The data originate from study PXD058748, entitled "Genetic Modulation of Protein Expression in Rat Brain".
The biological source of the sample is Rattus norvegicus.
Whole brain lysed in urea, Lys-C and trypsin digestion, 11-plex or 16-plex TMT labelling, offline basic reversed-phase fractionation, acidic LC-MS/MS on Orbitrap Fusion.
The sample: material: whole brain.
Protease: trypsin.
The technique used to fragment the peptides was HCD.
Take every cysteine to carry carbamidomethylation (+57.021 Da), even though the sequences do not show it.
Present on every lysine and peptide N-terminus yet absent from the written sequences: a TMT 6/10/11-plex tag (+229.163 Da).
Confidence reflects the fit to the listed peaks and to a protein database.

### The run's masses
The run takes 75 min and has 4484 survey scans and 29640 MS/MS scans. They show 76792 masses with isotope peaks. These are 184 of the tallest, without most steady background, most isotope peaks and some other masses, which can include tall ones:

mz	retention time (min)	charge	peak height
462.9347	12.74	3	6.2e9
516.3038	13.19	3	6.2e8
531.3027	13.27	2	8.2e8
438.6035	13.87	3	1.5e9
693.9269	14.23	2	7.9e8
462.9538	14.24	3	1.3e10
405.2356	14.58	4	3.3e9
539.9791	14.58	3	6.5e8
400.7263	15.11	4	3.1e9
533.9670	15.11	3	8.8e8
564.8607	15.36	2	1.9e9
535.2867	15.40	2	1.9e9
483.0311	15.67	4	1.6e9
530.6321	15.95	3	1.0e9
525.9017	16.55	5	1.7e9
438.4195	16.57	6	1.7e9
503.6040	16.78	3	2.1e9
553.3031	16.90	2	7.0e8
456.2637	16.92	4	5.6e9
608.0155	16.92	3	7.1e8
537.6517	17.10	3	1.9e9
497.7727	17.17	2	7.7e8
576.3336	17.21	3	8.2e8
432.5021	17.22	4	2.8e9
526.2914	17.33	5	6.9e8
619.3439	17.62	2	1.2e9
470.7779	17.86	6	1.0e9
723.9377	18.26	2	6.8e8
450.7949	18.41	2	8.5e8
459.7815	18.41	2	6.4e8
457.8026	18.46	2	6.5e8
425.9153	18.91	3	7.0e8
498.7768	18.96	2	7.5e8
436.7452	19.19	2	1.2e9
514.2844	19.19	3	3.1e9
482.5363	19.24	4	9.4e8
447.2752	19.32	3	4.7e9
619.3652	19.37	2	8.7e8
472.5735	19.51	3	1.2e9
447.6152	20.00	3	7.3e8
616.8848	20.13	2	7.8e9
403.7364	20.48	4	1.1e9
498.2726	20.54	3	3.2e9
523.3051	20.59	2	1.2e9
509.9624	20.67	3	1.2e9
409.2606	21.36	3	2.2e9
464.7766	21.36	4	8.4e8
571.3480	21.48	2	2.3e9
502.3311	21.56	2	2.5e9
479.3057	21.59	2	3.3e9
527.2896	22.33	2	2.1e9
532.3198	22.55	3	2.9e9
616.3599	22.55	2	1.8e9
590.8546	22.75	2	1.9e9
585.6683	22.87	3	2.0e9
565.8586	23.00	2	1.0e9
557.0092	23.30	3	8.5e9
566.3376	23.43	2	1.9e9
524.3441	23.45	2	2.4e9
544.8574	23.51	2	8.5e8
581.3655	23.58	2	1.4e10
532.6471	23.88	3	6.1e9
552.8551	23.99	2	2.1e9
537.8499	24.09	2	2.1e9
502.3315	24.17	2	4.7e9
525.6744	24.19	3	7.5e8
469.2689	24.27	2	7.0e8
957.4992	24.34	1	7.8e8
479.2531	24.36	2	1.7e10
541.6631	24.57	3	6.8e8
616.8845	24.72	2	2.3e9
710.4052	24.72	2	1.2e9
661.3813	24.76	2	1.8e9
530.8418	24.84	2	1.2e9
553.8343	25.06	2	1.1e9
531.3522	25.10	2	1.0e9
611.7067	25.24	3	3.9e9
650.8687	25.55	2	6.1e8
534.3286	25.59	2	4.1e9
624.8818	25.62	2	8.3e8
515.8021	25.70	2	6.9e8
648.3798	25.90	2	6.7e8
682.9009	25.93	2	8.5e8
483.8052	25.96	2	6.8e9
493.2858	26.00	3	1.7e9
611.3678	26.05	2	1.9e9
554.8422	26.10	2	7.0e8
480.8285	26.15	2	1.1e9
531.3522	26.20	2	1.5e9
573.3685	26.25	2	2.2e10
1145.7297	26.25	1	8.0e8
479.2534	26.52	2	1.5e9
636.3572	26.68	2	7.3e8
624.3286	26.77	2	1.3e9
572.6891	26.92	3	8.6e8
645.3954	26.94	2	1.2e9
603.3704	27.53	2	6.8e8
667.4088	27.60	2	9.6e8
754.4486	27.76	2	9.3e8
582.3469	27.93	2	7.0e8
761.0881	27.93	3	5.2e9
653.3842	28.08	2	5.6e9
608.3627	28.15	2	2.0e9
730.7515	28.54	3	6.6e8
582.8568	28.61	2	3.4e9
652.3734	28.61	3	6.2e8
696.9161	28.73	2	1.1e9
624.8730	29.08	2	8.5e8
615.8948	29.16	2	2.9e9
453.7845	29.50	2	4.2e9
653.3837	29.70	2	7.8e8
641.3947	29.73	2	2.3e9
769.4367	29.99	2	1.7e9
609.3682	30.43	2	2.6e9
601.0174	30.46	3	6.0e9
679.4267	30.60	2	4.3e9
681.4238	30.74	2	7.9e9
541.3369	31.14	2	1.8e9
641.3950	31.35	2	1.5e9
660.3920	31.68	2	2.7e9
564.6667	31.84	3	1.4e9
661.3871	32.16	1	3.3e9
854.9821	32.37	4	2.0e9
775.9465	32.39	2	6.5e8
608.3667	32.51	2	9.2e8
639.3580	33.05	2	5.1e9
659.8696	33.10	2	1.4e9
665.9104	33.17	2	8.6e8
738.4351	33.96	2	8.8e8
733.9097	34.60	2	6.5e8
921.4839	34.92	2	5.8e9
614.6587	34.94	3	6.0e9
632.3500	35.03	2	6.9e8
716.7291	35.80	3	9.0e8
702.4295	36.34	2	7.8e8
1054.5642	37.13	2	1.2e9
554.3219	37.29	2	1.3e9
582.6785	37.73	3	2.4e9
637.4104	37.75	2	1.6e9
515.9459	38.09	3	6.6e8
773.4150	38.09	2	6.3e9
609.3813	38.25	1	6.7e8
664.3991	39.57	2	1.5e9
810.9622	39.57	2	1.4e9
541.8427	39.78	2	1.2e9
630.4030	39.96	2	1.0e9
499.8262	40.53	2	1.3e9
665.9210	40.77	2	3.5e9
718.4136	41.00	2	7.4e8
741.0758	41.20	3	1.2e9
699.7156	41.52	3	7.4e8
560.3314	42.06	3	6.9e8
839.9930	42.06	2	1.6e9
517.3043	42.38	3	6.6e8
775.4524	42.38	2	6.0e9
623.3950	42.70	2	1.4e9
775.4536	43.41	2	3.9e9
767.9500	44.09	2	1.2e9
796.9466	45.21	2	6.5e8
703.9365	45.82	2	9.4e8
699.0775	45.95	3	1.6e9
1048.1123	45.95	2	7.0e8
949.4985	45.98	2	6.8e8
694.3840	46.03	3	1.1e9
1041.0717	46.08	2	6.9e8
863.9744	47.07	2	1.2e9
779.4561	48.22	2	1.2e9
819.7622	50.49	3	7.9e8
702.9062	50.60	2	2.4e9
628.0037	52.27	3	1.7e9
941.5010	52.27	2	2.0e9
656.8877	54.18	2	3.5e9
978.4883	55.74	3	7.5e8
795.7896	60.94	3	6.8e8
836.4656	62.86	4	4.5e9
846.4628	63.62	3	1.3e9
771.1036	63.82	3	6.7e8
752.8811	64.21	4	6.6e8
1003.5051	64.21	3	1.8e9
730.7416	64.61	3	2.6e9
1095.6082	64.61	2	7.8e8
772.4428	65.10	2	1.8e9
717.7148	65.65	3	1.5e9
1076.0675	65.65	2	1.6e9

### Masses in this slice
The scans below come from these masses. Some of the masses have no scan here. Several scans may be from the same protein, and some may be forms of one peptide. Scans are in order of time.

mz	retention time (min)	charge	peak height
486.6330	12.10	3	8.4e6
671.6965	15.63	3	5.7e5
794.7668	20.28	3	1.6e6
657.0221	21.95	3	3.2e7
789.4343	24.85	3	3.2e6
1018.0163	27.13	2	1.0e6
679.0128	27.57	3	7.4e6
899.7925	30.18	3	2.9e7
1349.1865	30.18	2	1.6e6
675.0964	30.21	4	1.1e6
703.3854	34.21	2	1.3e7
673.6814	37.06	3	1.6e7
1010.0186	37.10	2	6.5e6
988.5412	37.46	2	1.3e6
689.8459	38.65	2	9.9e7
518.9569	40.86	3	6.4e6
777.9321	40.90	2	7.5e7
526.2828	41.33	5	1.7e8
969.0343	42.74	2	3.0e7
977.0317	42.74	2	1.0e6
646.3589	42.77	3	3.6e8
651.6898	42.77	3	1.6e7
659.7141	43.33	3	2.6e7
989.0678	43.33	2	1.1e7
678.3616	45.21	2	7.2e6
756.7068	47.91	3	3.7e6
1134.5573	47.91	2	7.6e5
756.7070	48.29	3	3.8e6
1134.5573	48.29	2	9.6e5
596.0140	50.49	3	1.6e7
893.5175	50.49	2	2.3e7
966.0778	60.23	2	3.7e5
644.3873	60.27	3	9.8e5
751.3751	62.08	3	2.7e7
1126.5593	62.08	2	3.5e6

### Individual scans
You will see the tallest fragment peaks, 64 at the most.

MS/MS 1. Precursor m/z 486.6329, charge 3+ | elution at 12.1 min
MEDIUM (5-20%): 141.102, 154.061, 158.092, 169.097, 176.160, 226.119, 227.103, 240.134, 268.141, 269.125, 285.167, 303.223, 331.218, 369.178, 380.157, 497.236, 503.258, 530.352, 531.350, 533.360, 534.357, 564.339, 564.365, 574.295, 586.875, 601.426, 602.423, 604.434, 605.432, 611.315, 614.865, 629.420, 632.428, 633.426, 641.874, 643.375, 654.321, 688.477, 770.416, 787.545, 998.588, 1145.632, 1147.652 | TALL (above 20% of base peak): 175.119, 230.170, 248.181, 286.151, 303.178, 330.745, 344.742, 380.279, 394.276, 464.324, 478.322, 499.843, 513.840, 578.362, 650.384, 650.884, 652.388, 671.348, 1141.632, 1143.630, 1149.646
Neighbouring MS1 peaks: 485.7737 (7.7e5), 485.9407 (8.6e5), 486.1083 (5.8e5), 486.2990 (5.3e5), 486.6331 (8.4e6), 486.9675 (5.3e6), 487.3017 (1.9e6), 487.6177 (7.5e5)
Best hit: TKVPAAEQR
How sure: 0.99
Also possible: n/a
Fragment matches:
  303.178 y(2)
  478.322 b(5)^2
  671.348 y(6)
  394.276 b(3)^2
  230.170 tag ion
  513.840 b(6)^2
  344.742 b(2)^2
  578.362 b(7)^2
  175.119 y(1)
  286.151 y(2)-NH3
  770.416 y(7)
  574.295 y(5)
  158.092 y(1)-NH3
  369.178 int. PAAE
  331.218 b(1)
  654.321 y(6)-NH3
  240.134 int. PAA
  503.258 y(4)
  285.167 y(2)-H2O
  564.339 y(8)^2
  169.097 int. PA
  303.223 a(1)
  787.545 b(3)
  688.477 b(2)
  141.102 int. PA-CO
  497.236 int. PAAEQ

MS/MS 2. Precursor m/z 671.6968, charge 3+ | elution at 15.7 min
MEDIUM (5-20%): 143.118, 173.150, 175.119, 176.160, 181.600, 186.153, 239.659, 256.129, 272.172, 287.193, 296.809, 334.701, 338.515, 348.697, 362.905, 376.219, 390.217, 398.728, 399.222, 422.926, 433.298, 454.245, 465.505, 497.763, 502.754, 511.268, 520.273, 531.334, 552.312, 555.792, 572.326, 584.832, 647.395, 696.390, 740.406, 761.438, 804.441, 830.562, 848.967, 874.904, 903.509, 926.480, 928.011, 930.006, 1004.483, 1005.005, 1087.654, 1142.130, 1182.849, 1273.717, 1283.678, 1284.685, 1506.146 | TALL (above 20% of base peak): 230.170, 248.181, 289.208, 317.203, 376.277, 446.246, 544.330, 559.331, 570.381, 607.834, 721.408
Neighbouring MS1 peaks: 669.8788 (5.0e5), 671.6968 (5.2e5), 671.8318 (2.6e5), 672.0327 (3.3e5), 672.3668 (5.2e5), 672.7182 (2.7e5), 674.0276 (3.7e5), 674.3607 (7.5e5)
Best hit: SELHTQNAVGENQK
How sure: 0.99
Also possible: n/a
Fragment matches:
  230.170 tag ion
  376.277 y(1)
  559.331 b(3)
  317.203 b(1)
  446.246 b(2)
  289.208 a(1)
  804.441 y(5)
  696.390 b(4)
  390.217 b(5)-H2O^2
  348.697 b(4)^2
  511.268 b(7)-H2O^2
  531.334 a(3)
  520.273 b(7)^2
  555.792 b(8)^2
  903.509 y(6)
  399.222 b(5)^2
  454.245 b(6)-H2O^2

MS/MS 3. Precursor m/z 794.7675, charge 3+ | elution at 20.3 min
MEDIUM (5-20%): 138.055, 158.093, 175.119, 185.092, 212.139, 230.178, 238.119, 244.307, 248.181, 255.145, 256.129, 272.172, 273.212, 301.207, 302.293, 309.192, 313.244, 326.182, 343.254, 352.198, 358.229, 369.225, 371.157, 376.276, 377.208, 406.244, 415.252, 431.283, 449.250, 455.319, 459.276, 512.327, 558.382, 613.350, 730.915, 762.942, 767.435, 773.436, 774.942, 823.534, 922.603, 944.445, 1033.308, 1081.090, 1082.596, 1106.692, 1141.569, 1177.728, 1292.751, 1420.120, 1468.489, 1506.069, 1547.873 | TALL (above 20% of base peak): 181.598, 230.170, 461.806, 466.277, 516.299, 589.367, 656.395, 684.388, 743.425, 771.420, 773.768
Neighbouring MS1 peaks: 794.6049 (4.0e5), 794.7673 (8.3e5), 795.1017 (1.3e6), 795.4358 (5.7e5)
Best hit: AGTGPASPSADAM(ox)TVKPPPR
How sure: 0.99
Also possible: n/a
Fragment matches:
  230.170 tag ion
  466.277 y(4)
  516.299 b(4)
  771.420 b(7)
  773.768 precursor-CH4SO^3 isotope
  684.388 b(6)
  743.425 a(7)
  656.395 a(6)
  461.806 y(6)^2
  459.276 b(3)
  371.157 int. PSAD
  352.198 y(3)-NH3
  1547.873 y(13)-CH4SO
  301.207 b(1)
  449.250 y(4)-NH3
  273.212 a(1)
  431.283 a(3)
  369.225 y(3)
  773.436 precursor-CH4SO^3
  175.119 y(1)
  1106.692 y(8)-CH4SO
  512.327 y(7)^2
  238.119 int. TGP-H2O
  1141.569 b(11)
  1292.751 y(10)-CH4SO
  823.534 y(5)
  358.229 b(2)
  613.350 b(5)
  256.129 int. TGP
  922.603 y(6)
  255.145 y(2)-NH3
  558.382 int. TVK
  158.093 y(1)-NH3
  1177.728 y(9)-CH4SO
  272.172 y(2)
  455.319 int. KP
  185.092 int. SP

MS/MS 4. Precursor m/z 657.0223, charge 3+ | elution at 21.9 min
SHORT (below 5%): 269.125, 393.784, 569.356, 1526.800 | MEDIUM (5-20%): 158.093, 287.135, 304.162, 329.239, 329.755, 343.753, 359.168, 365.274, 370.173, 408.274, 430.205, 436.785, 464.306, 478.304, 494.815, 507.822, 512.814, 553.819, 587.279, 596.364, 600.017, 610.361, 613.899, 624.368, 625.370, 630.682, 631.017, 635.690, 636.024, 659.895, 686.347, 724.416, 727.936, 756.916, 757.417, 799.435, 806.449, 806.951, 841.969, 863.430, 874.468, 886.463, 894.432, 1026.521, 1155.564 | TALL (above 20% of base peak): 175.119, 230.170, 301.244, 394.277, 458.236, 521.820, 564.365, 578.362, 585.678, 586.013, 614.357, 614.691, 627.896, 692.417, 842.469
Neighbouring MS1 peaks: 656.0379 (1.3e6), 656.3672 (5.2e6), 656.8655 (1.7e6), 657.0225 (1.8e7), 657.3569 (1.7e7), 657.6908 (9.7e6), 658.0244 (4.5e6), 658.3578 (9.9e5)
Best hit: VKEGM(ox)SIVEAM(ox)ER
How sure: 0.99
Also possible: n/a
Fragment matches:
  230.170 tag ion
  175.119 y(1)
  301.244 a(1)
  458.236 y(4)-CH4SO
  636.024 precursor-CH4SO^3 isotope
  408.274 b(3)^2
  799.435 y(7)-CH4SO
  686.347 y(6)-CH4SO
  886.463 y(8)-CH4SO
  436.785 b(4)^2
  329.239 b(1)
  553.819 b(6)^2
  304.162 y(2)
  635.690 precursor-CH4SO^3
  587.279 y(5)-CH4SO
  610.361 b(7)^2
  158.093 y(1)-NH3
  343.753 b(2)^2
  659.895 b(8)^2
  724.416 b(9)^2
  287.135 y(2)-NH3
  863.430 y(7)

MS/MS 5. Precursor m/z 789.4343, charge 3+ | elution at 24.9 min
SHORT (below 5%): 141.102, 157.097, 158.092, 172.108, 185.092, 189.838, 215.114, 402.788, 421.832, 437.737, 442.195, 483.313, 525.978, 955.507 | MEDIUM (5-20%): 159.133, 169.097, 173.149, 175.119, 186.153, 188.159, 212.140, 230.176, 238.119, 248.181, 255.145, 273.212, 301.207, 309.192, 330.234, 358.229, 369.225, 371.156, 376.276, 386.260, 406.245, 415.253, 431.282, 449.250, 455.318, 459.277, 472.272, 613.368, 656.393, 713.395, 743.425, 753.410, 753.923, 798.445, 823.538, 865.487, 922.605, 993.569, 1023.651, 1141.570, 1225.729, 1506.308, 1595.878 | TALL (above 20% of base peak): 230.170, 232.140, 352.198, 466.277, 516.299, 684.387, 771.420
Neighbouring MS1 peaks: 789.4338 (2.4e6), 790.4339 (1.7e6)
Against scan 3, this peptide measures about 16.00 Da lighter. Recurring here: scan 3's b(6), b(7), b(11), y(1), y(3), y(4), y(5) and y(6).
Best hit: AGTGPASPSADAMTVKPPPR
How sure: 0.99
Also possible: n/a
Fragment matches:
  230.170 tag ion
  516.299 b(4)
  466.277 y(4)
  771.420 b(7)
  352.198 y(3)-NH3
  684.387 b(6)
  656.393 a(6)
  358.229 b(2)
  175.119 y(1)
  369.225 y(3)
  743.425 a(7)
  301.207 b(1)
  459.277 b(3)
  1225.729 y(9)
  255.145 y(2)-NH3
  371.156 int. PSAD
  273.212 a(1)
  449.250 y(4)-NH3
  1141.570 b(11)
  330.234 a(2)
  1595.878 y(13)
  922.605 y(6)
  613.368 y(9)^2
  1023.651 y(7)
  798.445 y(13)^2
  431.282 a(3)
  823.538 y(5)
  455.318 int. KP
  169.097 int. PA
  753.410 b(7)-H2O
  955.507 b(9)
  442.195 int. PSADA
  185.092 int. SP
  157.097 int. SP-CO
  158.092 y(1)-NH3
  141.102 int. PA-CO

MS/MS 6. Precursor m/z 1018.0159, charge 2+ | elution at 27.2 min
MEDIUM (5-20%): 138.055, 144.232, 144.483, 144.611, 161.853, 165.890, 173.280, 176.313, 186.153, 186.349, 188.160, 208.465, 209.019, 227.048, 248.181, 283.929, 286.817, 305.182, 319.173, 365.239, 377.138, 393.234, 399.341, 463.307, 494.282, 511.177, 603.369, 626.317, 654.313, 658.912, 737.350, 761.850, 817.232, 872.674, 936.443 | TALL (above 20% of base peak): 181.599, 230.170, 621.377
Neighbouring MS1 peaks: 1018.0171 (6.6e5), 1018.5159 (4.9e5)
Best hit: YTCM(ox)AQTVVDGTSK
How sure: 0.90
Also possible: n/a
Fragment matches:
  230.170 tag ion
  621.377 y(4)
  494.282 b(2)
  393.234 b(1)
  463.307 y(2)
  936.443 b(6)-CH4SO
  365.239 a(1)
  737.350 b(4)-CH4SO
  603.369 y(4)-H2O
  626.317 a(3)
  654.313 b(3)

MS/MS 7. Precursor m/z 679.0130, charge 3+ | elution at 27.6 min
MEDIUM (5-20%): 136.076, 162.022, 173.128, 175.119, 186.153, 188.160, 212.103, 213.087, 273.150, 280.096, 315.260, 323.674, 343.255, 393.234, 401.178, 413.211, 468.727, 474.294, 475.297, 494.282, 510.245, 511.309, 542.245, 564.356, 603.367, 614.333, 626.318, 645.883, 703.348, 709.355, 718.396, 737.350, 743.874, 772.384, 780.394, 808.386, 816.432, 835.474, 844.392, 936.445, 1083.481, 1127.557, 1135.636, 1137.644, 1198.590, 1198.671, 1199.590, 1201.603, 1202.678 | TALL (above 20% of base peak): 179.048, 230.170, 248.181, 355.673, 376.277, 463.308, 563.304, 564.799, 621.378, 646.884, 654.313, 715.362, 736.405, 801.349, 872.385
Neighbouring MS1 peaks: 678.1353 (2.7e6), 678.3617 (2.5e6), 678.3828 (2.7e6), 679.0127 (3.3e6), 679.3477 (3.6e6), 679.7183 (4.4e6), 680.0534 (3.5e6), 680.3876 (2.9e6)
The same neutral mass as scan 6, at another charge and at about the same time. The peaks in common include that scan's b(1), b(2), b(3), y(2) and y(4).
Best hit: YTCM(ox)AQTVVDGTSK
How sure: 0.99
Also possible: n/a
Fragment matches:
  230.170 tag ion
  654.313 b(3)
  376.277 y(1)
  621.378 y(4)
  736.405 y(5)
  801.349 b(4)
  463.308 y(2)
  872.385 b(5)
  494.282 b(2)
  737.350 b(4)-CH4SO
  835.474 y(6)
  808.386 b(5)-CH4SO
  393.234 b(1)
  718.396 y(5)-H2O
  564.356 y(3)
  603.367 y(4)-H2O
  626.318 a(3)
  1083.481 b(7)-H2O
  936.445 b(6)-CH4SO
  136.076 imm(Y)
  844.392 a(5)

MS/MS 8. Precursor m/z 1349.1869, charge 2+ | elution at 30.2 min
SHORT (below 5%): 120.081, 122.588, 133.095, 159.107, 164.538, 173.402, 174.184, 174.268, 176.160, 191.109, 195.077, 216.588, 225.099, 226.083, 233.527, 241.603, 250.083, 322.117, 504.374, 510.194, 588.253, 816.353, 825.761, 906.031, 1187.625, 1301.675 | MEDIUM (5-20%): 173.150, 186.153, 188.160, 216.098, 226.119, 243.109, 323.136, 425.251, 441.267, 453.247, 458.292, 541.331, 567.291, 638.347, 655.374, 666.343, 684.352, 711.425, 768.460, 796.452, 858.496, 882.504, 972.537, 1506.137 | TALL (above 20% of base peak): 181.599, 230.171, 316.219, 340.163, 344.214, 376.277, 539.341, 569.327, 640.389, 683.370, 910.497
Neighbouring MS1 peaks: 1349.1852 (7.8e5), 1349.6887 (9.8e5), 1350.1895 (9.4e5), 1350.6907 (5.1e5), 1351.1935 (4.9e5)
Best hit: NPQNINPSSSQNSQNFATYK
How sure: 0.99
Also possible: n/a
Fragment matches:
  230.171 tag ion
  344.214 b(1)
  683.370 b(4)
  376.277 y(1)
  316.219 a(1)
  340.163 int. PQN
  539.341 y(2)
  569.327 b(3)
  910.497 b(6)
  640.389 y(3)
  541.331 a(3)
  655.374 a(4)
  711.425 y(4)
  226.119 int. PQ
  768.460 a(5)
  972.537 y(6)
  796.452 b(5)
  858.496 y(5)
  441.267 b(2)
  666.343 b(4)-NH3
  243.109 int. QN
  453.247 int. PQNI
  567.291 int. PQNIN
  216.098 int. SQ
  882.504 a(6)
  1301.675 y(9)
  1187.625 y(8)
  120.081 imm(F)

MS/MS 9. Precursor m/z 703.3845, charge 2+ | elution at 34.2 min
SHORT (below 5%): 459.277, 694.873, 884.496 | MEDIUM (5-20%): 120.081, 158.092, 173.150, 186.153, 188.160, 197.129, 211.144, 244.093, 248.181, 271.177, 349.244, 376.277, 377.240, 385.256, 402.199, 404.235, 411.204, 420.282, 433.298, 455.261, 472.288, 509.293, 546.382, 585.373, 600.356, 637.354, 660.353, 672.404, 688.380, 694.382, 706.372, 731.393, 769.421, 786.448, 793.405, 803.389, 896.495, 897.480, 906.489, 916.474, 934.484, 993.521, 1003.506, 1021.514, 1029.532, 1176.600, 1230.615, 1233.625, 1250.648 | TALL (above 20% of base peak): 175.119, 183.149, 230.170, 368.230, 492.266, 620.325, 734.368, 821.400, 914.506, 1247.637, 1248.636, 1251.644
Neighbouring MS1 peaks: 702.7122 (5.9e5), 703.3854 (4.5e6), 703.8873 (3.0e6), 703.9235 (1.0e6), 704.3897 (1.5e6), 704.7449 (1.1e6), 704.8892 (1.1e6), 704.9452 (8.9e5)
Best hit: FDQNSLSPIR
How sure: 0.99
Also possible: n/a
Fragment matches:
  230.170 tag ion
  914.506 y(8)
  492.266 b(2)
  175.119 y(1)
  821.400 b(5)
  368.230 y(3)-NH3
  183.149 int. PI-CO
  734.368 b(4)
  620.325 b(3)
  1021.514 b(7)
  1029.532 y(9)
  385.256 y(3)
  1003.506 b(7)-H2O
  793.405 a(5)
  803.389 b(5)-H2O
  377.240 b(1)
  934.484 b(6)
  349.244 a(1)
  906.489 a(6)
  455.261 y(4)-NH3
  402.199 int. NSLS
  271.177 y(2)-NH3
  158.092 y(1)-NH3
  120.081 imm(F)
  672.404 y(6)
  211.144 int. PI
  897.480 y(8)-NH3
  472.288 y(4)
  993.521 a(7)
  896.495 y(8)-H2O
  769.421 y(7)-NH3
  786.448 y(7)
  585.373 y(5)
  706.372 a(4)
  244.093 int. DQ
  916.474 b(6)-H2O
  694.382 precursor-H2O^2
  694.873 precursor-NH3^2

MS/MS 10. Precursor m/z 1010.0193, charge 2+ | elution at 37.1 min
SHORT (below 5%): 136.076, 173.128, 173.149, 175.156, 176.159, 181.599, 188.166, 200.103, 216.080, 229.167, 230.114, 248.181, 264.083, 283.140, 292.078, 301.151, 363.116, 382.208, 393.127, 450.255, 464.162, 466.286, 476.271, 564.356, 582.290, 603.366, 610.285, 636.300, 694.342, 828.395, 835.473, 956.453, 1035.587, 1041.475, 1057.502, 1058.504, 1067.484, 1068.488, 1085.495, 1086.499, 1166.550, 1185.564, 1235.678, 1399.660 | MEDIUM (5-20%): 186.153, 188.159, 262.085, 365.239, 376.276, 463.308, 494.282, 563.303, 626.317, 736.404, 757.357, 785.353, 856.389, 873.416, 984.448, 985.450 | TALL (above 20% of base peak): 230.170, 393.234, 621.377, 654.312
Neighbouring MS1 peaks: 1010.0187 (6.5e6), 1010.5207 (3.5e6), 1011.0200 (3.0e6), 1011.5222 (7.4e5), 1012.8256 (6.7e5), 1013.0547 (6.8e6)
Against scan 7, the neutral mass is about 15.99 Da lighter. Shared peaks include that scan's b(2), b(3), y(1), y(2), y(3), y(4), y(5) and y(6). Moved by the same mass: that scan's b(4) to 785.353, b(5) to 856.389.
Best hit: YTCMAQTVVDGTSK
How sure: 0.99
Also possible: n/a
Fragment matches:
  230.170 tag ion
  654.312 b(3)
  393.234 b(1)
  621.377 y(4)
  365.239 a(1)
  785.353 b(4)
  494.282 b(2)
  626.317 a(3)
  856.389 b(5)
  376.276 y(1)
  757.357 a(4)
  463.308 y(2)
  985.450 b(6) isotope
  984.448 b(6)
  262.085 int. TC
  736.404 y(5)
  835.473 y(6)
  1086.499 b(7) isotope
  956.453 a(6)
  466.286 a(2)
  564.356 y(3)
  283.140 int. AQT-H2O
  1085.495 b(7)
  828.395 a(5)
  363.116 int. CMA
  1067.484 b(7)-H2O
  393.127 int. TCM
  1035.587 y(8)
  292.078 int. CM
  476.271 b(2)-H2O
  636.300 b(3)-H2O
  1166.550 b(8)-H2O
  464.162 int. TCMA
  1058.504 a(7) isotope
  200.103 int. AQ
  136.076 imm(Y)
  301.151 int. AQT
  1057.502 a(7)
  230.114 int. QT
  264.083 int. CM-CO
  603.366 y(4)-H2O

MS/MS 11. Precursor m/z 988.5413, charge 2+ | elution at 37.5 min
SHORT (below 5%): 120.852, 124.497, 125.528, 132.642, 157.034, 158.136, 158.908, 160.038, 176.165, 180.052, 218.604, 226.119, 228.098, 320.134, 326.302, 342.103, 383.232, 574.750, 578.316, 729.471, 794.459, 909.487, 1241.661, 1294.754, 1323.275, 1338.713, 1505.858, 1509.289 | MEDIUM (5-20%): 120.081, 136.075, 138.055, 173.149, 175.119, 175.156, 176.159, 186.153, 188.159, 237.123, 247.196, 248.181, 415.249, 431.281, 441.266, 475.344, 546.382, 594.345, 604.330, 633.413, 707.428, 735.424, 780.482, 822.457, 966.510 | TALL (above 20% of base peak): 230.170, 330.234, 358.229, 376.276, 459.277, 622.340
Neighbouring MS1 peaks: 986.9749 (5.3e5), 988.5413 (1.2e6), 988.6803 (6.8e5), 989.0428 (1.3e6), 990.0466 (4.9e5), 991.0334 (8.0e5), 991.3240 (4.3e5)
Best hit: QTYLSSGTEFSAVK
How sure: 0.99
Also possible: n/a
Fragment matches:
  230.170 tag ion
  376.276 y(1)
  358.229 b(1)
  459.277 b(2)
  622.340 b(3)
  330.234 a(1)
  594.345 a(3)
  735.424 b(4)
  475.344 y(2)
  431.281 a(2)
  822.457 b(5)
  441.266 b(2)-H2O
  604.330 b(3)-H2O
  633.413 y(4)
  707.428 a(4)
  136.075 imm(Y)
  780.482 y(5)
  120.081 imm(F)
  546.382 y(3)
  966.510 b(7)
  794.459 a(5)
  1241.661 y(10)
  909.487 b(6)

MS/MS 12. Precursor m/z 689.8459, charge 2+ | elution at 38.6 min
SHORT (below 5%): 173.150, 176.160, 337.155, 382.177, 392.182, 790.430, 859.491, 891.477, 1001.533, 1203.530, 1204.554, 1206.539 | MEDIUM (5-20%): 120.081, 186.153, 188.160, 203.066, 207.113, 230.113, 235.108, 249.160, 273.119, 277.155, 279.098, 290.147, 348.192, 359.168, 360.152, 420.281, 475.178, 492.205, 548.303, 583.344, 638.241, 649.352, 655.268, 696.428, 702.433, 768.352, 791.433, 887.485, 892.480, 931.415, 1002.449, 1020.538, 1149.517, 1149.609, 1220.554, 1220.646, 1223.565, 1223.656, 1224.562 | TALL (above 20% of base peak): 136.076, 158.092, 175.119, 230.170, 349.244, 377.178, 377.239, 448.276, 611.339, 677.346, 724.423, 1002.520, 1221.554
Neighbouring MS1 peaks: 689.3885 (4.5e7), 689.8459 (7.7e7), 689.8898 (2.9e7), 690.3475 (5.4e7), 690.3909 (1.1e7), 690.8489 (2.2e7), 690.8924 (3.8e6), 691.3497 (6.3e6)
Best hit: FAYLYDSDR
How sure: 0.99
Also possible: n/a
Fragment matches:
  175.119 y(1)
  230.170 tag ion
  377.178 y(3)
  611.339 b(3)
  448.276 b(2)
  377.239 b(1)
  724.423 b(4)
  136.076 imm(Y)
  349.244 a(1)
  1002.520 b(6)
  158.092 y(1)-NH3
  1002.449 y(8)
  583.344 a(3)
  273.119 y(2)-NH3
  420.281 a(2)
  249.160 int. YL-CO
  768.352 y(6)
  931.415 y(7)
  696.428 a(4)
  492.205 y(4)
  207.113 int. AY-CO
  475.178 y(4)-NH3
  360.152 y(3)-NH3
  655.268 y(5)
  120.081 imm(F)
  277.155 int. YL
  348.192 int. AYL
  887.485 b(5)
  235.108 int. AY
  279.098 int. YD
  359.168 y(3)-H2O
  290.147 y(2)
  203.066 int. DS
  638.241 y(5)-NH3
  392.182 int. LYD
  859.491 a(5)

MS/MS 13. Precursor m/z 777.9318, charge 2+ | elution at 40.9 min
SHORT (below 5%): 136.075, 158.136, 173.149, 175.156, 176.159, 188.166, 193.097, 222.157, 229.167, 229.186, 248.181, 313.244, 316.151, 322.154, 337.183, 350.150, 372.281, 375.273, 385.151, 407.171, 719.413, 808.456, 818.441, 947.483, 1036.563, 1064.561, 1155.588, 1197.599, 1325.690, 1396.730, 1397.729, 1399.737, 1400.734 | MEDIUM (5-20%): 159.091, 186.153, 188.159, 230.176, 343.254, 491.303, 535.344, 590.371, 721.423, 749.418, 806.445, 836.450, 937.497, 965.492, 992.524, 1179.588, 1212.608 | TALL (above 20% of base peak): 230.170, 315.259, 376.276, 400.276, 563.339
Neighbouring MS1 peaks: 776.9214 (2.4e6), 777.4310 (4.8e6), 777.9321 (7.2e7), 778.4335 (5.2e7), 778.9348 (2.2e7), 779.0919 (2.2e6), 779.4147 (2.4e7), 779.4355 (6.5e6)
Best hit: IGYWSEVDK
How sure: 0.99
Also possible: n/a
Fragment matches:
  230.170 tag ion
  376.276 y(1)
  400.276 b(2)
  315.259 a(1)
  563.339 b(3)
  535.344 a(3)
  343.254 b(1)
  965.492 b(6)
  491.303 y(2)
  806.445 y(5)
  159.091 imm(W)
  721.423 a(4)
  590.371 y(3)
  749.418 b(4)
  836.450 b(5)
  1212.608 y(8)
  992.524 y(6)
  937.497 a(6)
  1179.588 b(8)
  719.413 y(4)
  136.075 imm(Y)
  1064.561 b(7)
  808.456 a(5)
  947.483 b(6)-H2O
  818.441 b(5)-H2O
  372.281 a(2)
  1155.588 y(7)
  322.154 int. YW-CO
  1036.563 a(7)
  407.171 int. GYW
  350.150 int. YW
  316.151 int. SEV

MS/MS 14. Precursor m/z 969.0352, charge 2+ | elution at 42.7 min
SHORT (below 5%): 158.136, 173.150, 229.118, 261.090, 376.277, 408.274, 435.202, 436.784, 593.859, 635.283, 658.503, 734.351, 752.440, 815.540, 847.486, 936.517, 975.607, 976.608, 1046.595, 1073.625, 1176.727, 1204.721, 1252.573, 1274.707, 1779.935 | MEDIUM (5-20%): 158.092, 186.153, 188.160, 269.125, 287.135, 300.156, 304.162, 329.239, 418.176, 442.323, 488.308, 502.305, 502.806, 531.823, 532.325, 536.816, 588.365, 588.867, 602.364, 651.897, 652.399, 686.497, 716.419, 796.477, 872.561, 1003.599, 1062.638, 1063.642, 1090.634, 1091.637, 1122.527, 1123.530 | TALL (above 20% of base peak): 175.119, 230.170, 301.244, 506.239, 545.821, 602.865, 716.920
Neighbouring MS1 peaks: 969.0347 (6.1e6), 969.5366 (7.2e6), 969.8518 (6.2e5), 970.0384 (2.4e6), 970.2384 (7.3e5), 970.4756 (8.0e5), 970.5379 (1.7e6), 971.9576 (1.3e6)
Against scan 4, this peptide measures about 31.99 Da lighter. Shared peaks include that scan's b(1), y(1) and y(2).
Best hit: VKEGMSIVEAMER
How sure: 0.99
Also possible: n/a
Fragment matches:
  230.170 tag ion
  175.119 y(1)
  545.821 b(6)^2
  506.239 y(4)
  301.244 a(1)
  329.239 b(1)
  602.364 b(7)^2
  652.399 b(8)^2 isotope
  1091.637 b(6) isotope
  651.897 b(8)^2
  1122.527 y(10)
  1090.634 b(6)
  287.135 y(2)-NH3
  158.092 y(1)-NH3
  536.816 b(6)-H2O^2
  686.497 b(2)
  716.419 b(9)^2
  1003.599 b(5)
  872.561 b(4)
  418.176 y(3)-NH3
  304.162 y(2)
  1063.642 a(6) isotope
  300.156 int. VEA
  1062.638 a(6)
  261.090 int. ME
  815.540 b(3)
  635.283 y(5)
  976.608 a(5) isotope
  229.118 int. VE
  658.503 a(2)
  975.607 a(5)
  435.202 y(3)
  734.351 y(6)

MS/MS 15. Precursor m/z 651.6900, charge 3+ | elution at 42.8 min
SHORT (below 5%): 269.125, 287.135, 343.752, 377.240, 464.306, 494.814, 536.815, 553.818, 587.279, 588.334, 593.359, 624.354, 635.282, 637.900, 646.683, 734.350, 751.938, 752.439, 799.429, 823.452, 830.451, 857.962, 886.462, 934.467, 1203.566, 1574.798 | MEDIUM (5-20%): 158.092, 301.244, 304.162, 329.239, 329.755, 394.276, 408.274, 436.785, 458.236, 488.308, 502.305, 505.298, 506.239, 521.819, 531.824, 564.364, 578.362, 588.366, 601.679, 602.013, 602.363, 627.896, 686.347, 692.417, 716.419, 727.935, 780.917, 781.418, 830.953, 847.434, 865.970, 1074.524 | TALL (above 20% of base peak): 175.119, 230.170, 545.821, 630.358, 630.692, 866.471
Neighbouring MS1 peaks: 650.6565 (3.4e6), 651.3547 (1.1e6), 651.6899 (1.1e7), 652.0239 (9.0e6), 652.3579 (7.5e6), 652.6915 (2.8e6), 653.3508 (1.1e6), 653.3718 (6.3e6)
Against scan 4, the neutral mass is about 16.00 Da lighter. The peaks in common include that scan's b(1), b(2)^2, b(3)^2, b(4)^2, b(6)^2, y(1) and y(2). Shifted by that mass: scan 4's y(7) to 847.434.
Best hit: VKEGM(ox)SIVEAMER
How sure: 0.99
Also possible: n/a
Fragment matches:
  630.692 precursor-CH4SO^3 isotope
  630.358 precursor-CH4SO^3
  230.170 tag ion
  175.119 y(1)
  301.244 a(1)
  408.274 b(3)^2
  436.785 b(4)^2
  1074.524 y(10)-CH4SO
  506.239 y(4)
  329.239 b(1)
  304.162 y(2)
  847.434 y(7)
  158.092 y(1)-NH3
  934.467 y(8)
  734.350 y(6)
  1203.566 y(11)-CH4SO
  343.752 b(2)^2
  287.135 y(2)-NH3
  635.282 y(5)
  553.818 b(6)^2

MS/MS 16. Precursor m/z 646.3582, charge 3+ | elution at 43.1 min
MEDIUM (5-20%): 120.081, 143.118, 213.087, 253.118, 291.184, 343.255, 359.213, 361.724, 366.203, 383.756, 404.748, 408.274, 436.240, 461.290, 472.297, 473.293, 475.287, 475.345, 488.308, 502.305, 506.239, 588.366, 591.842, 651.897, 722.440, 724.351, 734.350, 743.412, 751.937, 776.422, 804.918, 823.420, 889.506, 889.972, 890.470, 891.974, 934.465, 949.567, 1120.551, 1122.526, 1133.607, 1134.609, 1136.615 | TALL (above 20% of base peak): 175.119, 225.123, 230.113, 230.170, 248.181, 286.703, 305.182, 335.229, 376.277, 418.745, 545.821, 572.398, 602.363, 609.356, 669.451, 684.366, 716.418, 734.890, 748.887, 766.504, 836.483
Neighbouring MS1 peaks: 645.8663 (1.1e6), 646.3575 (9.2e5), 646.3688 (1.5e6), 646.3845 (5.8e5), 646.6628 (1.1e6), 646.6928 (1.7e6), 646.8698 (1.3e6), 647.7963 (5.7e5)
The same neutral mass as scan 14, in a different charge state and at about the same time. Shared peaks include that scan's b(6)^2, b(7)^2, b(8)^2, b(9)^2, y(1), y(4), y(6) and y(10).
Best hit: VKEGMSIVEAMER
How sure: 0.99
Also possible: n/a
Fragment matches:
  230.170 tag ion
  175.119 y(1)
  545.821 b(6)^2
  716.418 b(9)^2
  602.363 b(7)^2
  651.897 b(8)^2
  502.305 b(5)^2
  506.239 y(4)
  804.918 y(12)^2
  751.937 b(10)^2
  408.274 b(3)^2
  1122.526 y(10)
  734.350 y(6)
  934.465 y(8)

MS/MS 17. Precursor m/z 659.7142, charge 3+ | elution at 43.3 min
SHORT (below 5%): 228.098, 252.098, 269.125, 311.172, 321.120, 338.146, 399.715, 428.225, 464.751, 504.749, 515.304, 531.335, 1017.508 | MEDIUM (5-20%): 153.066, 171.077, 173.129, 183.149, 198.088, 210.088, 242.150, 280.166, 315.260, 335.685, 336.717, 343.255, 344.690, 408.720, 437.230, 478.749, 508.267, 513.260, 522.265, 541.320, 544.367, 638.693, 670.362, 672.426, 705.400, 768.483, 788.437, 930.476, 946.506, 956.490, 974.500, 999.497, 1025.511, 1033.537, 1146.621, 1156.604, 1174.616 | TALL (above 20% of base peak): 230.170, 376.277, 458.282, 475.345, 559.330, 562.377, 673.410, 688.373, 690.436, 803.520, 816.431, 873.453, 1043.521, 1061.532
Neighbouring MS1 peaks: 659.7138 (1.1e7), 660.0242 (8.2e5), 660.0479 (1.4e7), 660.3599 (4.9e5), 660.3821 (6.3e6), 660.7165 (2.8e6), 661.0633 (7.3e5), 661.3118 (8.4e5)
Best hit: IDTEQGTSILQSVK
How sure: 0.99
Also possible: n/a
Fragment matches:
  376.277 y(1)
  562.377 y(3)
  688.373 b(4)
  1043.521 b(8)-H2O
  690.436 y(4)
  475.345 y(2)
  816.431 b(5)
  230.170 tag ion
  458.282 b(2)
  559.330 b(3)
  873.453 b(6)
  1061.532 b(8)
  803.520 y(5)
  673.410 y(4)-NH3
  974.500 b(7)
  541.320 b(3)-H2O
  343.255 b(1)
  956.490 b(7)-H2O
  672.426 y(4)-H2O
  336.717 y(4)-H2O^2
  788.437 a(5)
  1033.537 a(8)
  1156.604 b(9)-H2O
  946.506 a(7)
  315.260 a(1)
  1174.616 b(9)
  242.150 int. LQ
  544.367 y(3)-H2O
  1146.621 a(9)
  670.362 b(4)-H2O
  531.335 a(3)

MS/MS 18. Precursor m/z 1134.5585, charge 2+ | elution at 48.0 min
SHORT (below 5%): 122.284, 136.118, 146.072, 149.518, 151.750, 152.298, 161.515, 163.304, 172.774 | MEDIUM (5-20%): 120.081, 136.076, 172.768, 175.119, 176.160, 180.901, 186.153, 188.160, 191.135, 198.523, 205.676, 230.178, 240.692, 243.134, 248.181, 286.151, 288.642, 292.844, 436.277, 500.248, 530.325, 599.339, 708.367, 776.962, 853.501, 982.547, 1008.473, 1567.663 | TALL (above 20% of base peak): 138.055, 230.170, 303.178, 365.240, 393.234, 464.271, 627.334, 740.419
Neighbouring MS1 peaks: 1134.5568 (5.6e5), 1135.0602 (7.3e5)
Best hit: YAYLLESTM(ox)NEYIEQR
How sure: 0.99
Also possible: n/a
Fragment matches:
  230.170 tag ion
  627.334 b(3)
  464.271 b(2)
  393.234 b(1)
  740.419 b(4)
  303.178 y(2)
  365.240 a(1)
  599.339 a(3)
  175.119 y(1)
  136.076 imm(Y)
  708.367 y(5)
  982.547 b(6)
  853.501 b(5)
  243.134 int. LE
  436.277 a(2)
  286.151 y(2)-NH3

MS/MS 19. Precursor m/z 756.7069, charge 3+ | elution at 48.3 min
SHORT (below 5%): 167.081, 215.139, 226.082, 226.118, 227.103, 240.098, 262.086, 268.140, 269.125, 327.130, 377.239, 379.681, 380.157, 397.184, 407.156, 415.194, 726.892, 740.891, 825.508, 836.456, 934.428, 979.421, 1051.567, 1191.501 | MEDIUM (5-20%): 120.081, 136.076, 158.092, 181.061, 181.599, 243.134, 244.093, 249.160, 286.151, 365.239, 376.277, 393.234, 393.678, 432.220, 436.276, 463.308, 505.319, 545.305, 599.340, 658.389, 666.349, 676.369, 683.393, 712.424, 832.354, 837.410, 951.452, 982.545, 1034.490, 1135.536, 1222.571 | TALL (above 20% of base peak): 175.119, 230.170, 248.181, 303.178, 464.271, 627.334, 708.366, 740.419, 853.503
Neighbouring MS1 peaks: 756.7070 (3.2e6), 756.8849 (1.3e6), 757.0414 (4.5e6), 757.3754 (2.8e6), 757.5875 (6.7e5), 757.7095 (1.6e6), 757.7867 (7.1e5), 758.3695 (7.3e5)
Same neutral mass as scan 18, at another charge and at about the same time. The peaks in common include scan 18's b(2), b(3), b(4), b(5), b(6), y(1), y(2) and y(5).
Best hit: YAYLLESTM(ox)NEYIEQR
How sure: 0.99
Also possible: n/a
Fragment matches:
  627.334 b(3)
  740.419 b(4)
  464.271 b(2)
  230.170 tag ion
  303.178 y(2)
  708.366 y(5)
  853.503 b(5)
  175.119 y(1)
  393.234 b(1)
  599.340 a(3)
  136.076 imm(Y)
  545.305 y(4)
  432.220 y(3)
  951.452 y(7)
  982.545 b(6)
  712.424 a(4)
  837.410 y(6)
  286.151 y(2)-NH3
  158.092 y(1)-NH3
  1034.490 y(8)-CH4SO
  365.239 a(1)
  436.276 a(2)
  1222.571 y(10)-CH4SO
  243.134 int. LE
  244.093 int. NE
  1135.536 y(9)-CH4SO
  407.156 int. NEY
  415.194 y(3)-NH3
  934.428 y(7)-NH3
  825.508 a(5)
  215.139 int. LE-CO
  1051.567 b(7)-H2O
  262.086 int. M(ox)N
  226.082 int. NE-H2O

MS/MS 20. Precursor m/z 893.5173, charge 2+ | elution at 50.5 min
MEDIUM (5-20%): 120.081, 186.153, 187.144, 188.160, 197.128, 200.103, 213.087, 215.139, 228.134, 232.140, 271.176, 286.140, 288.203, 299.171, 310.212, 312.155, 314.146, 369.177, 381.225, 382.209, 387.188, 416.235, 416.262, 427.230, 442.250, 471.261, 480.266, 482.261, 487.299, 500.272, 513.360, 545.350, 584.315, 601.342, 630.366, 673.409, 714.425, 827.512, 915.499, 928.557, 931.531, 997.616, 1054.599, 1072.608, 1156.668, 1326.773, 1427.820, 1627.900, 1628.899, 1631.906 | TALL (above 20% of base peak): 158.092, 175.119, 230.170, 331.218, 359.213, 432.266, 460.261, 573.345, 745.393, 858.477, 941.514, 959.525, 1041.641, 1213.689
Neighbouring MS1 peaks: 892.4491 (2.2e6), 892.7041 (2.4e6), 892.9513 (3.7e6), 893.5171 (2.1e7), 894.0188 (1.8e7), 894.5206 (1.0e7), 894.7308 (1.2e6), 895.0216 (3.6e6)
Best hit: ETIGDLTILNAQLR
How sure: 0.99
Also possible: n/a
Fragment matches:
  745.393 b(5)
  230.170 tag ion
  359.213 b(1)
  1041.641 y(9)
  460.261 b(2)
  959.525 b(7)
  175.119 y(1)
  331.218 a(1)
  941.514 b(7)-H2O
  858.477 b(6)
  1213.689 y(11)
  158.092 y(1)-NH3
  432.266 a(2)
  573.345 b(3)
  387.188 int. TIGD
  1427.820 y(13)
  187.144 int. TI-CO
  271.176 y(2)-NH3
  545.350 a(3)
  487.299 y(4)
  584.315 y(5)-NH3
  630.366 b(4)
  1072.608 b(8)
  299.171 int. LNA
  714.425 y(6)
  928.557 y(8)
  1326.773 y(12)
  197.128 int. TI-H2O
  228.134 int. LN
  601.342 y(5)
  215.139 int. TI
  1054.599 b(8)-H2O
  314.146 int. NAQ
  286.140 int. IGD
  288.203 y(2)
  827.512 y(7)
  442.250 b(2)-H2O
  931.531 a(7)
  1156.668 y(10)
  427.230 int. LNAQ
  200.103 int. AQ
  416.262 y(3)

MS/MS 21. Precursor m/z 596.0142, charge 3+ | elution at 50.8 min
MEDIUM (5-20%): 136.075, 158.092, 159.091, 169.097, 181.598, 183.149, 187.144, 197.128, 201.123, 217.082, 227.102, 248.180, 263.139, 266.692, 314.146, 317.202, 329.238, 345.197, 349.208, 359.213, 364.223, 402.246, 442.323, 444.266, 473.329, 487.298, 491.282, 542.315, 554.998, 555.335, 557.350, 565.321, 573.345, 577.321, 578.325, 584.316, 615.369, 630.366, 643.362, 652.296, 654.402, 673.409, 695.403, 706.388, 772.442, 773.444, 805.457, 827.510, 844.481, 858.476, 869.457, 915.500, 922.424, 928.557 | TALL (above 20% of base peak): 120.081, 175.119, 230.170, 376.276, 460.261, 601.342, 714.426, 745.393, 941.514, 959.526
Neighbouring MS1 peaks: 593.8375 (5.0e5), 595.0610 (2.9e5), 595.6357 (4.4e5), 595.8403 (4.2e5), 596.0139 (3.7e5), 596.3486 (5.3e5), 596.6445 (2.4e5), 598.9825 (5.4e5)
Same neutral mass as scan 20, in a different charge state and at about the same time. Shared peaks include scan 20's b(6), b(7), y(1), y(4), y(5), y(6), y(7) and y(8).
Best hit: ETIGDLTILNAQLR
How sure: 0.99
Also possible: n/a
Fragment matches:
  745.393 b(5)
  714.426 y(6)
  230.170 tag ion
  601.342 y(5)
  941.514 b(7)-H2O
  460.261 b(2)
  175.119 y(1)
  959.526 b(7)
  858.476 b(6)
  827.510 y(7)
  928.557 y(8)
  573.345 b(3)
  487.298 y(4)
  630.366 b(4)
  555.335 b(3)-H2O
  158.092 y(1)-NH3
  359.213 b(1)
  584.316 y(5)-NH3
  314.146 int. NAQ

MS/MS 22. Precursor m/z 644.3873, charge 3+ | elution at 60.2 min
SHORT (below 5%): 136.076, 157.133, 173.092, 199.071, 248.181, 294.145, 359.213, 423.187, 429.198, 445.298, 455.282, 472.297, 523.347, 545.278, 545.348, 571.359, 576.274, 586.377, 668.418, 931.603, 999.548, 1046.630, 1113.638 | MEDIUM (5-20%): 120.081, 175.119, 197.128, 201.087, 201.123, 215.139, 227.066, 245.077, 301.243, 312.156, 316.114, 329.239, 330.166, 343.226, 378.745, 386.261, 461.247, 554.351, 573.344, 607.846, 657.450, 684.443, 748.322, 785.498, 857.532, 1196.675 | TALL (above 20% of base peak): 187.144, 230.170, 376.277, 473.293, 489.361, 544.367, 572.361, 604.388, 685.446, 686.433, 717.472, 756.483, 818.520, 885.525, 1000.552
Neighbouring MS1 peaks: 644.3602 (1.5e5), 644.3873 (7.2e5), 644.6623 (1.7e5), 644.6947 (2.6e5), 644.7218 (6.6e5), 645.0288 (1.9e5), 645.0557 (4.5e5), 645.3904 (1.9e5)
Best hit: VGSVLAEDLTLDLK
How sure: 0.99
Also possible: n/a
Fragment matches:
  685.446 b(5)
  1000.552 b(8)
  572.361 b(4)
  489.361 y(2)
  604.388 y(3)
  376.277 y(1)
  756.483 b(6)
  230.170 tag ion
  717.472 y(4)
  473.293 b(3)
  818.520 y(5)
  885.525 b(7)
  544.367 a(4)
  187.144 int. LT-CO
  316.114 int. AED
  201.087 int. AE
  312.156 int. DLT-H2O
  329.239 b(1)
  330.166 int. DLT
  1196.675 b(10)-H2O
  657.450 a(5)
  245.077 int. ED
  215.139 int. LT
  227.066 int. ED-H2O
  197.128 int. LT-H2O
  386.261 b(2)
  301.243 a(1)
  554.351 b(4)-H2O
  857.532 a(7)
  429.198 int. LAED
  586.377 y(3)-H2O
  931.603 y(6)
  445.298 a(3)
  173.092 int. AE-CO
  1046.630 y(7)
  455.282 b(3)-H2O
  1113.638 b(9)

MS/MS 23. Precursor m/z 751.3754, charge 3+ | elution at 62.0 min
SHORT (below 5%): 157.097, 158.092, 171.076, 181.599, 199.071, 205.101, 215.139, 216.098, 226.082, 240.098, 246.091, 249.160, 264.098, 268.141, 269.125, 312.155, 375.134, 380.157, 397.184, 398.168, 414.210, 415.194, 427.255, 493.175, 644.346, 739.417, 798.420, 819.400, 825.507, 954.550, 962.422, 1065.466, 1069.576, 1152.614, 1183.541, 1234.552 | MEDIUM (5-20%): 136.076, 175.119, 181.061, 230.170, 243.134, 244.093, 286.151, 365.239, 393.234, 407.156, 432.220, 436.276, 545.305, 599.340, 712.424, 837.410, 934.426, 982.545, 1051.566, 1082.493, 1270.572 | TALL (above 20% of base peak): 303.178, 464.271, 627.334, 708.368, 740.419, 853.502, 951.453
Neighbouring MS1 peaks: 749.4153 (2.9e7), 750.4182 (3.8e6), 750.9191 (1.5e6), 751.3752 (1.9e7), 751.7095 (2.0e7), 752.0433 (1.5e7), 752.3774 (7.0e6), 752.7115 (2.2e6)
Against scan 19, the neutral mass is about 15.99 Da lighter. The peaks in common include that scan's b(6), y(1), y(2), y(3), y(4), y(5), y(6) and y(7).
Best hit: YAYLLESTMNEYIEQR
How sure: 0.99
Also possible: n/a
Fragment matches:
  740.419 b(4)
  627.334 b(3)
  464.271 b(2)
  853.502 b(5)
  303.178 y(2)
  708.368 y(5)
  951.453 y(7)
  432.220 y(3)
  175.119 y(1)
  599.340 a(3)
  393.234 b(1)
  982.545 b(6)
  545.305 y(4)
  136.076 imm(Y)
  712.424 a(4)
  837.410 y(6)
  230.170 tag ion
  1082.493 y(8)
  286.151 y(2)-NH3
  407.156 int. NEY
  1051.566 b(7)-H2O
  243.134 int. LE
  244.093 int. NE
  1270.572 y(10)
  934.426 y(7)-NH3
  436.276 a(2)
  365.239 a(1)
  158.092 y(1)-NH3
  375.134 int. MNE
  1152.614 b(8)-H2O
  226.082 int. NE-H2O
  819.400 y(6)-H2O
  1069.576 b(7)
  1183.541 y(9)
  246.091 int. MN
  825.507 a(5)
  215.139 int. LE-CO
  216.098 int. NE-CO
  954.550 a(6)
  415.194 y(3)-NH3
  1065.466 y(8)-NH3
  414.210 y(3)-H2O

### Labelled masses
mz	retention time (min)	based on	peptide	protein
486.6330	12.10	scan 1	TKVPAAEQR	Apc
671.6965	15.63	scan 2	SELHTQNAVGENQK	Cntnap4
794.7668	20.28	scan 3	AGTGPASPSADAM(ox)TVKPPPR	Cntn2
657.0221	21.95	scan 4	VKEGM(ox)SIVEAM(ox)ER	Ppia
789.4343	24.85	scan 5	AGTGPASPSADAMTVKPPPR	Cntn2
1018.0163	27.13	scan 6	YTCM(ox)AQTVVDGTSK	Cntn2
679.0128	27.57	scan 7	YTCM(ox)AQTVVDGTSK	Cntn2
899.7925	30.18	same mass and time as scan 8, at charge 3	NPQNINPSSSQNSQNFATYK	Gria2
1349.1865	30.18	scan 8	NPQNINPSSSQNSQNFATYK	Gria2
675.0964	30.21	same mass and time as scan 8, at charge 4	NPQNINPSSSQNSQNFATYK	Gria2
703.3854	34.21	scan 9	FDQNSLSPIR	Cntnap4
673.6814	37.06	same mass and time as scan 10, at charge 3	YTCMAQTVVDGTSK	Cntn2
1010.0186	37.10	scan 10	YTCMAQTVVDGTSK	Cntn2
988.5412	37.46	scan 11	QTYLSSGTEFSAVK	Cntnap4
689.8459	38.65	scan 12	FAYLYDSDR	Gria2
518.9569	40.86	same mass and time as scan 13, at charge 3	IGYWSEVDK	Gria2
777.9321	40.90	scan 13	IGYWSEVDK	Gria2
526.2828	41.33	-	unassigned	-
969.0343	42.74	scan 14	VKEGMSIVEAMER	Ppia
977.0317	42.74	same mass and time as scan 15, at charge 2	VKEGM(ox)SIVEAMER	Ppia
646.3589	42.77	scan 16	VKEGMSIVEAMER	Ppia
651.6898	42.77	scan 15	VKEGM(ox)SIVEAMER	Ppia
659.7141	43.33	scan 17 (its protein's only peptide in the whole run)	IDTEQGTSILQSVK	Fam185a (rests on one peptide)
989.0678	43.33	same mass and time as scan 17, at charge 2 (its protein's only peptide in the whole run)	IDTEQGTSILQSVK	Fam185a (rests on one peptide)
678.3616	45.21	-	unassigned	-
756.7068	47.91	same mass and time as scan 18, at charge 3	YAYLLESTM(ox)NEYIEQR	Gria2 (or a close relative)
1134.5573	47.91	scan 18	YAYLLESTM(ox)NEYIEQR	Gria2 (or a close relative)
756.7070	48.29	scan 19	YAYLLESTM(ox)NEYIEQR	Gria2 (or a close relative)
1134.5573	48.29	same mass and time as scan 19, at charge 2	YAYLLESTM(ox)NEYIEQR	Gria2 (or a close relative)
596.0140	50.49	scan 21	ETIGDLTILNAQLR	Cntn2
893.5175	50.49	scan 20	ETIGDLTILNAQLR	Cntn2
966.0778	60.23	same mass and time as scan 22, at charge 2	VGSVLAEDLTLDLK	Apc
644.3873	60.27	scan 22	VGSVLAEDLTLDLK	Apc
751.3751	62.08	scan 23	YAYLLESTMNEYIEQR	Gria2 (or a close relative)
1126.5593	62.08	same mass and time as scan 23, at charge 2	YAYLLESTMNEYIEQR	Gria2 (or a close relative)

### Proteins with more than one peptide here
- Scans 1 and 22: 2 peptides of Adenomatous polyposis coli protein (Apc, P70478). These scans cover residues 1454-1462 and 2067-2080 of its 2842 residues.
- Scans 2, 9 and 11: 3 peptides of Contactin associated protein 4 (Predicted) (Cntnap4, A6IZC7). These scans cover residues 198-207, 1128-1141 and 1293-1306 of its 1310 residues.
- Scans 3, 5, 6, 7, 10, 20 and 21: 3 peptides of Contactin-2 (Cntn2, G3V758). These scans cover residues 569-582, 587-600 and 896-915 of its 1040 residues.
- Scans 8, 12, 13, 18, 19 and 23: 4 peptides of Glutamate receptor 2 (Gria2, P19491). These scans cover residues 148-156, 386-394, 721-736 and 851-870 of its 883 residues. 1 of the peptides could also come from a close relative.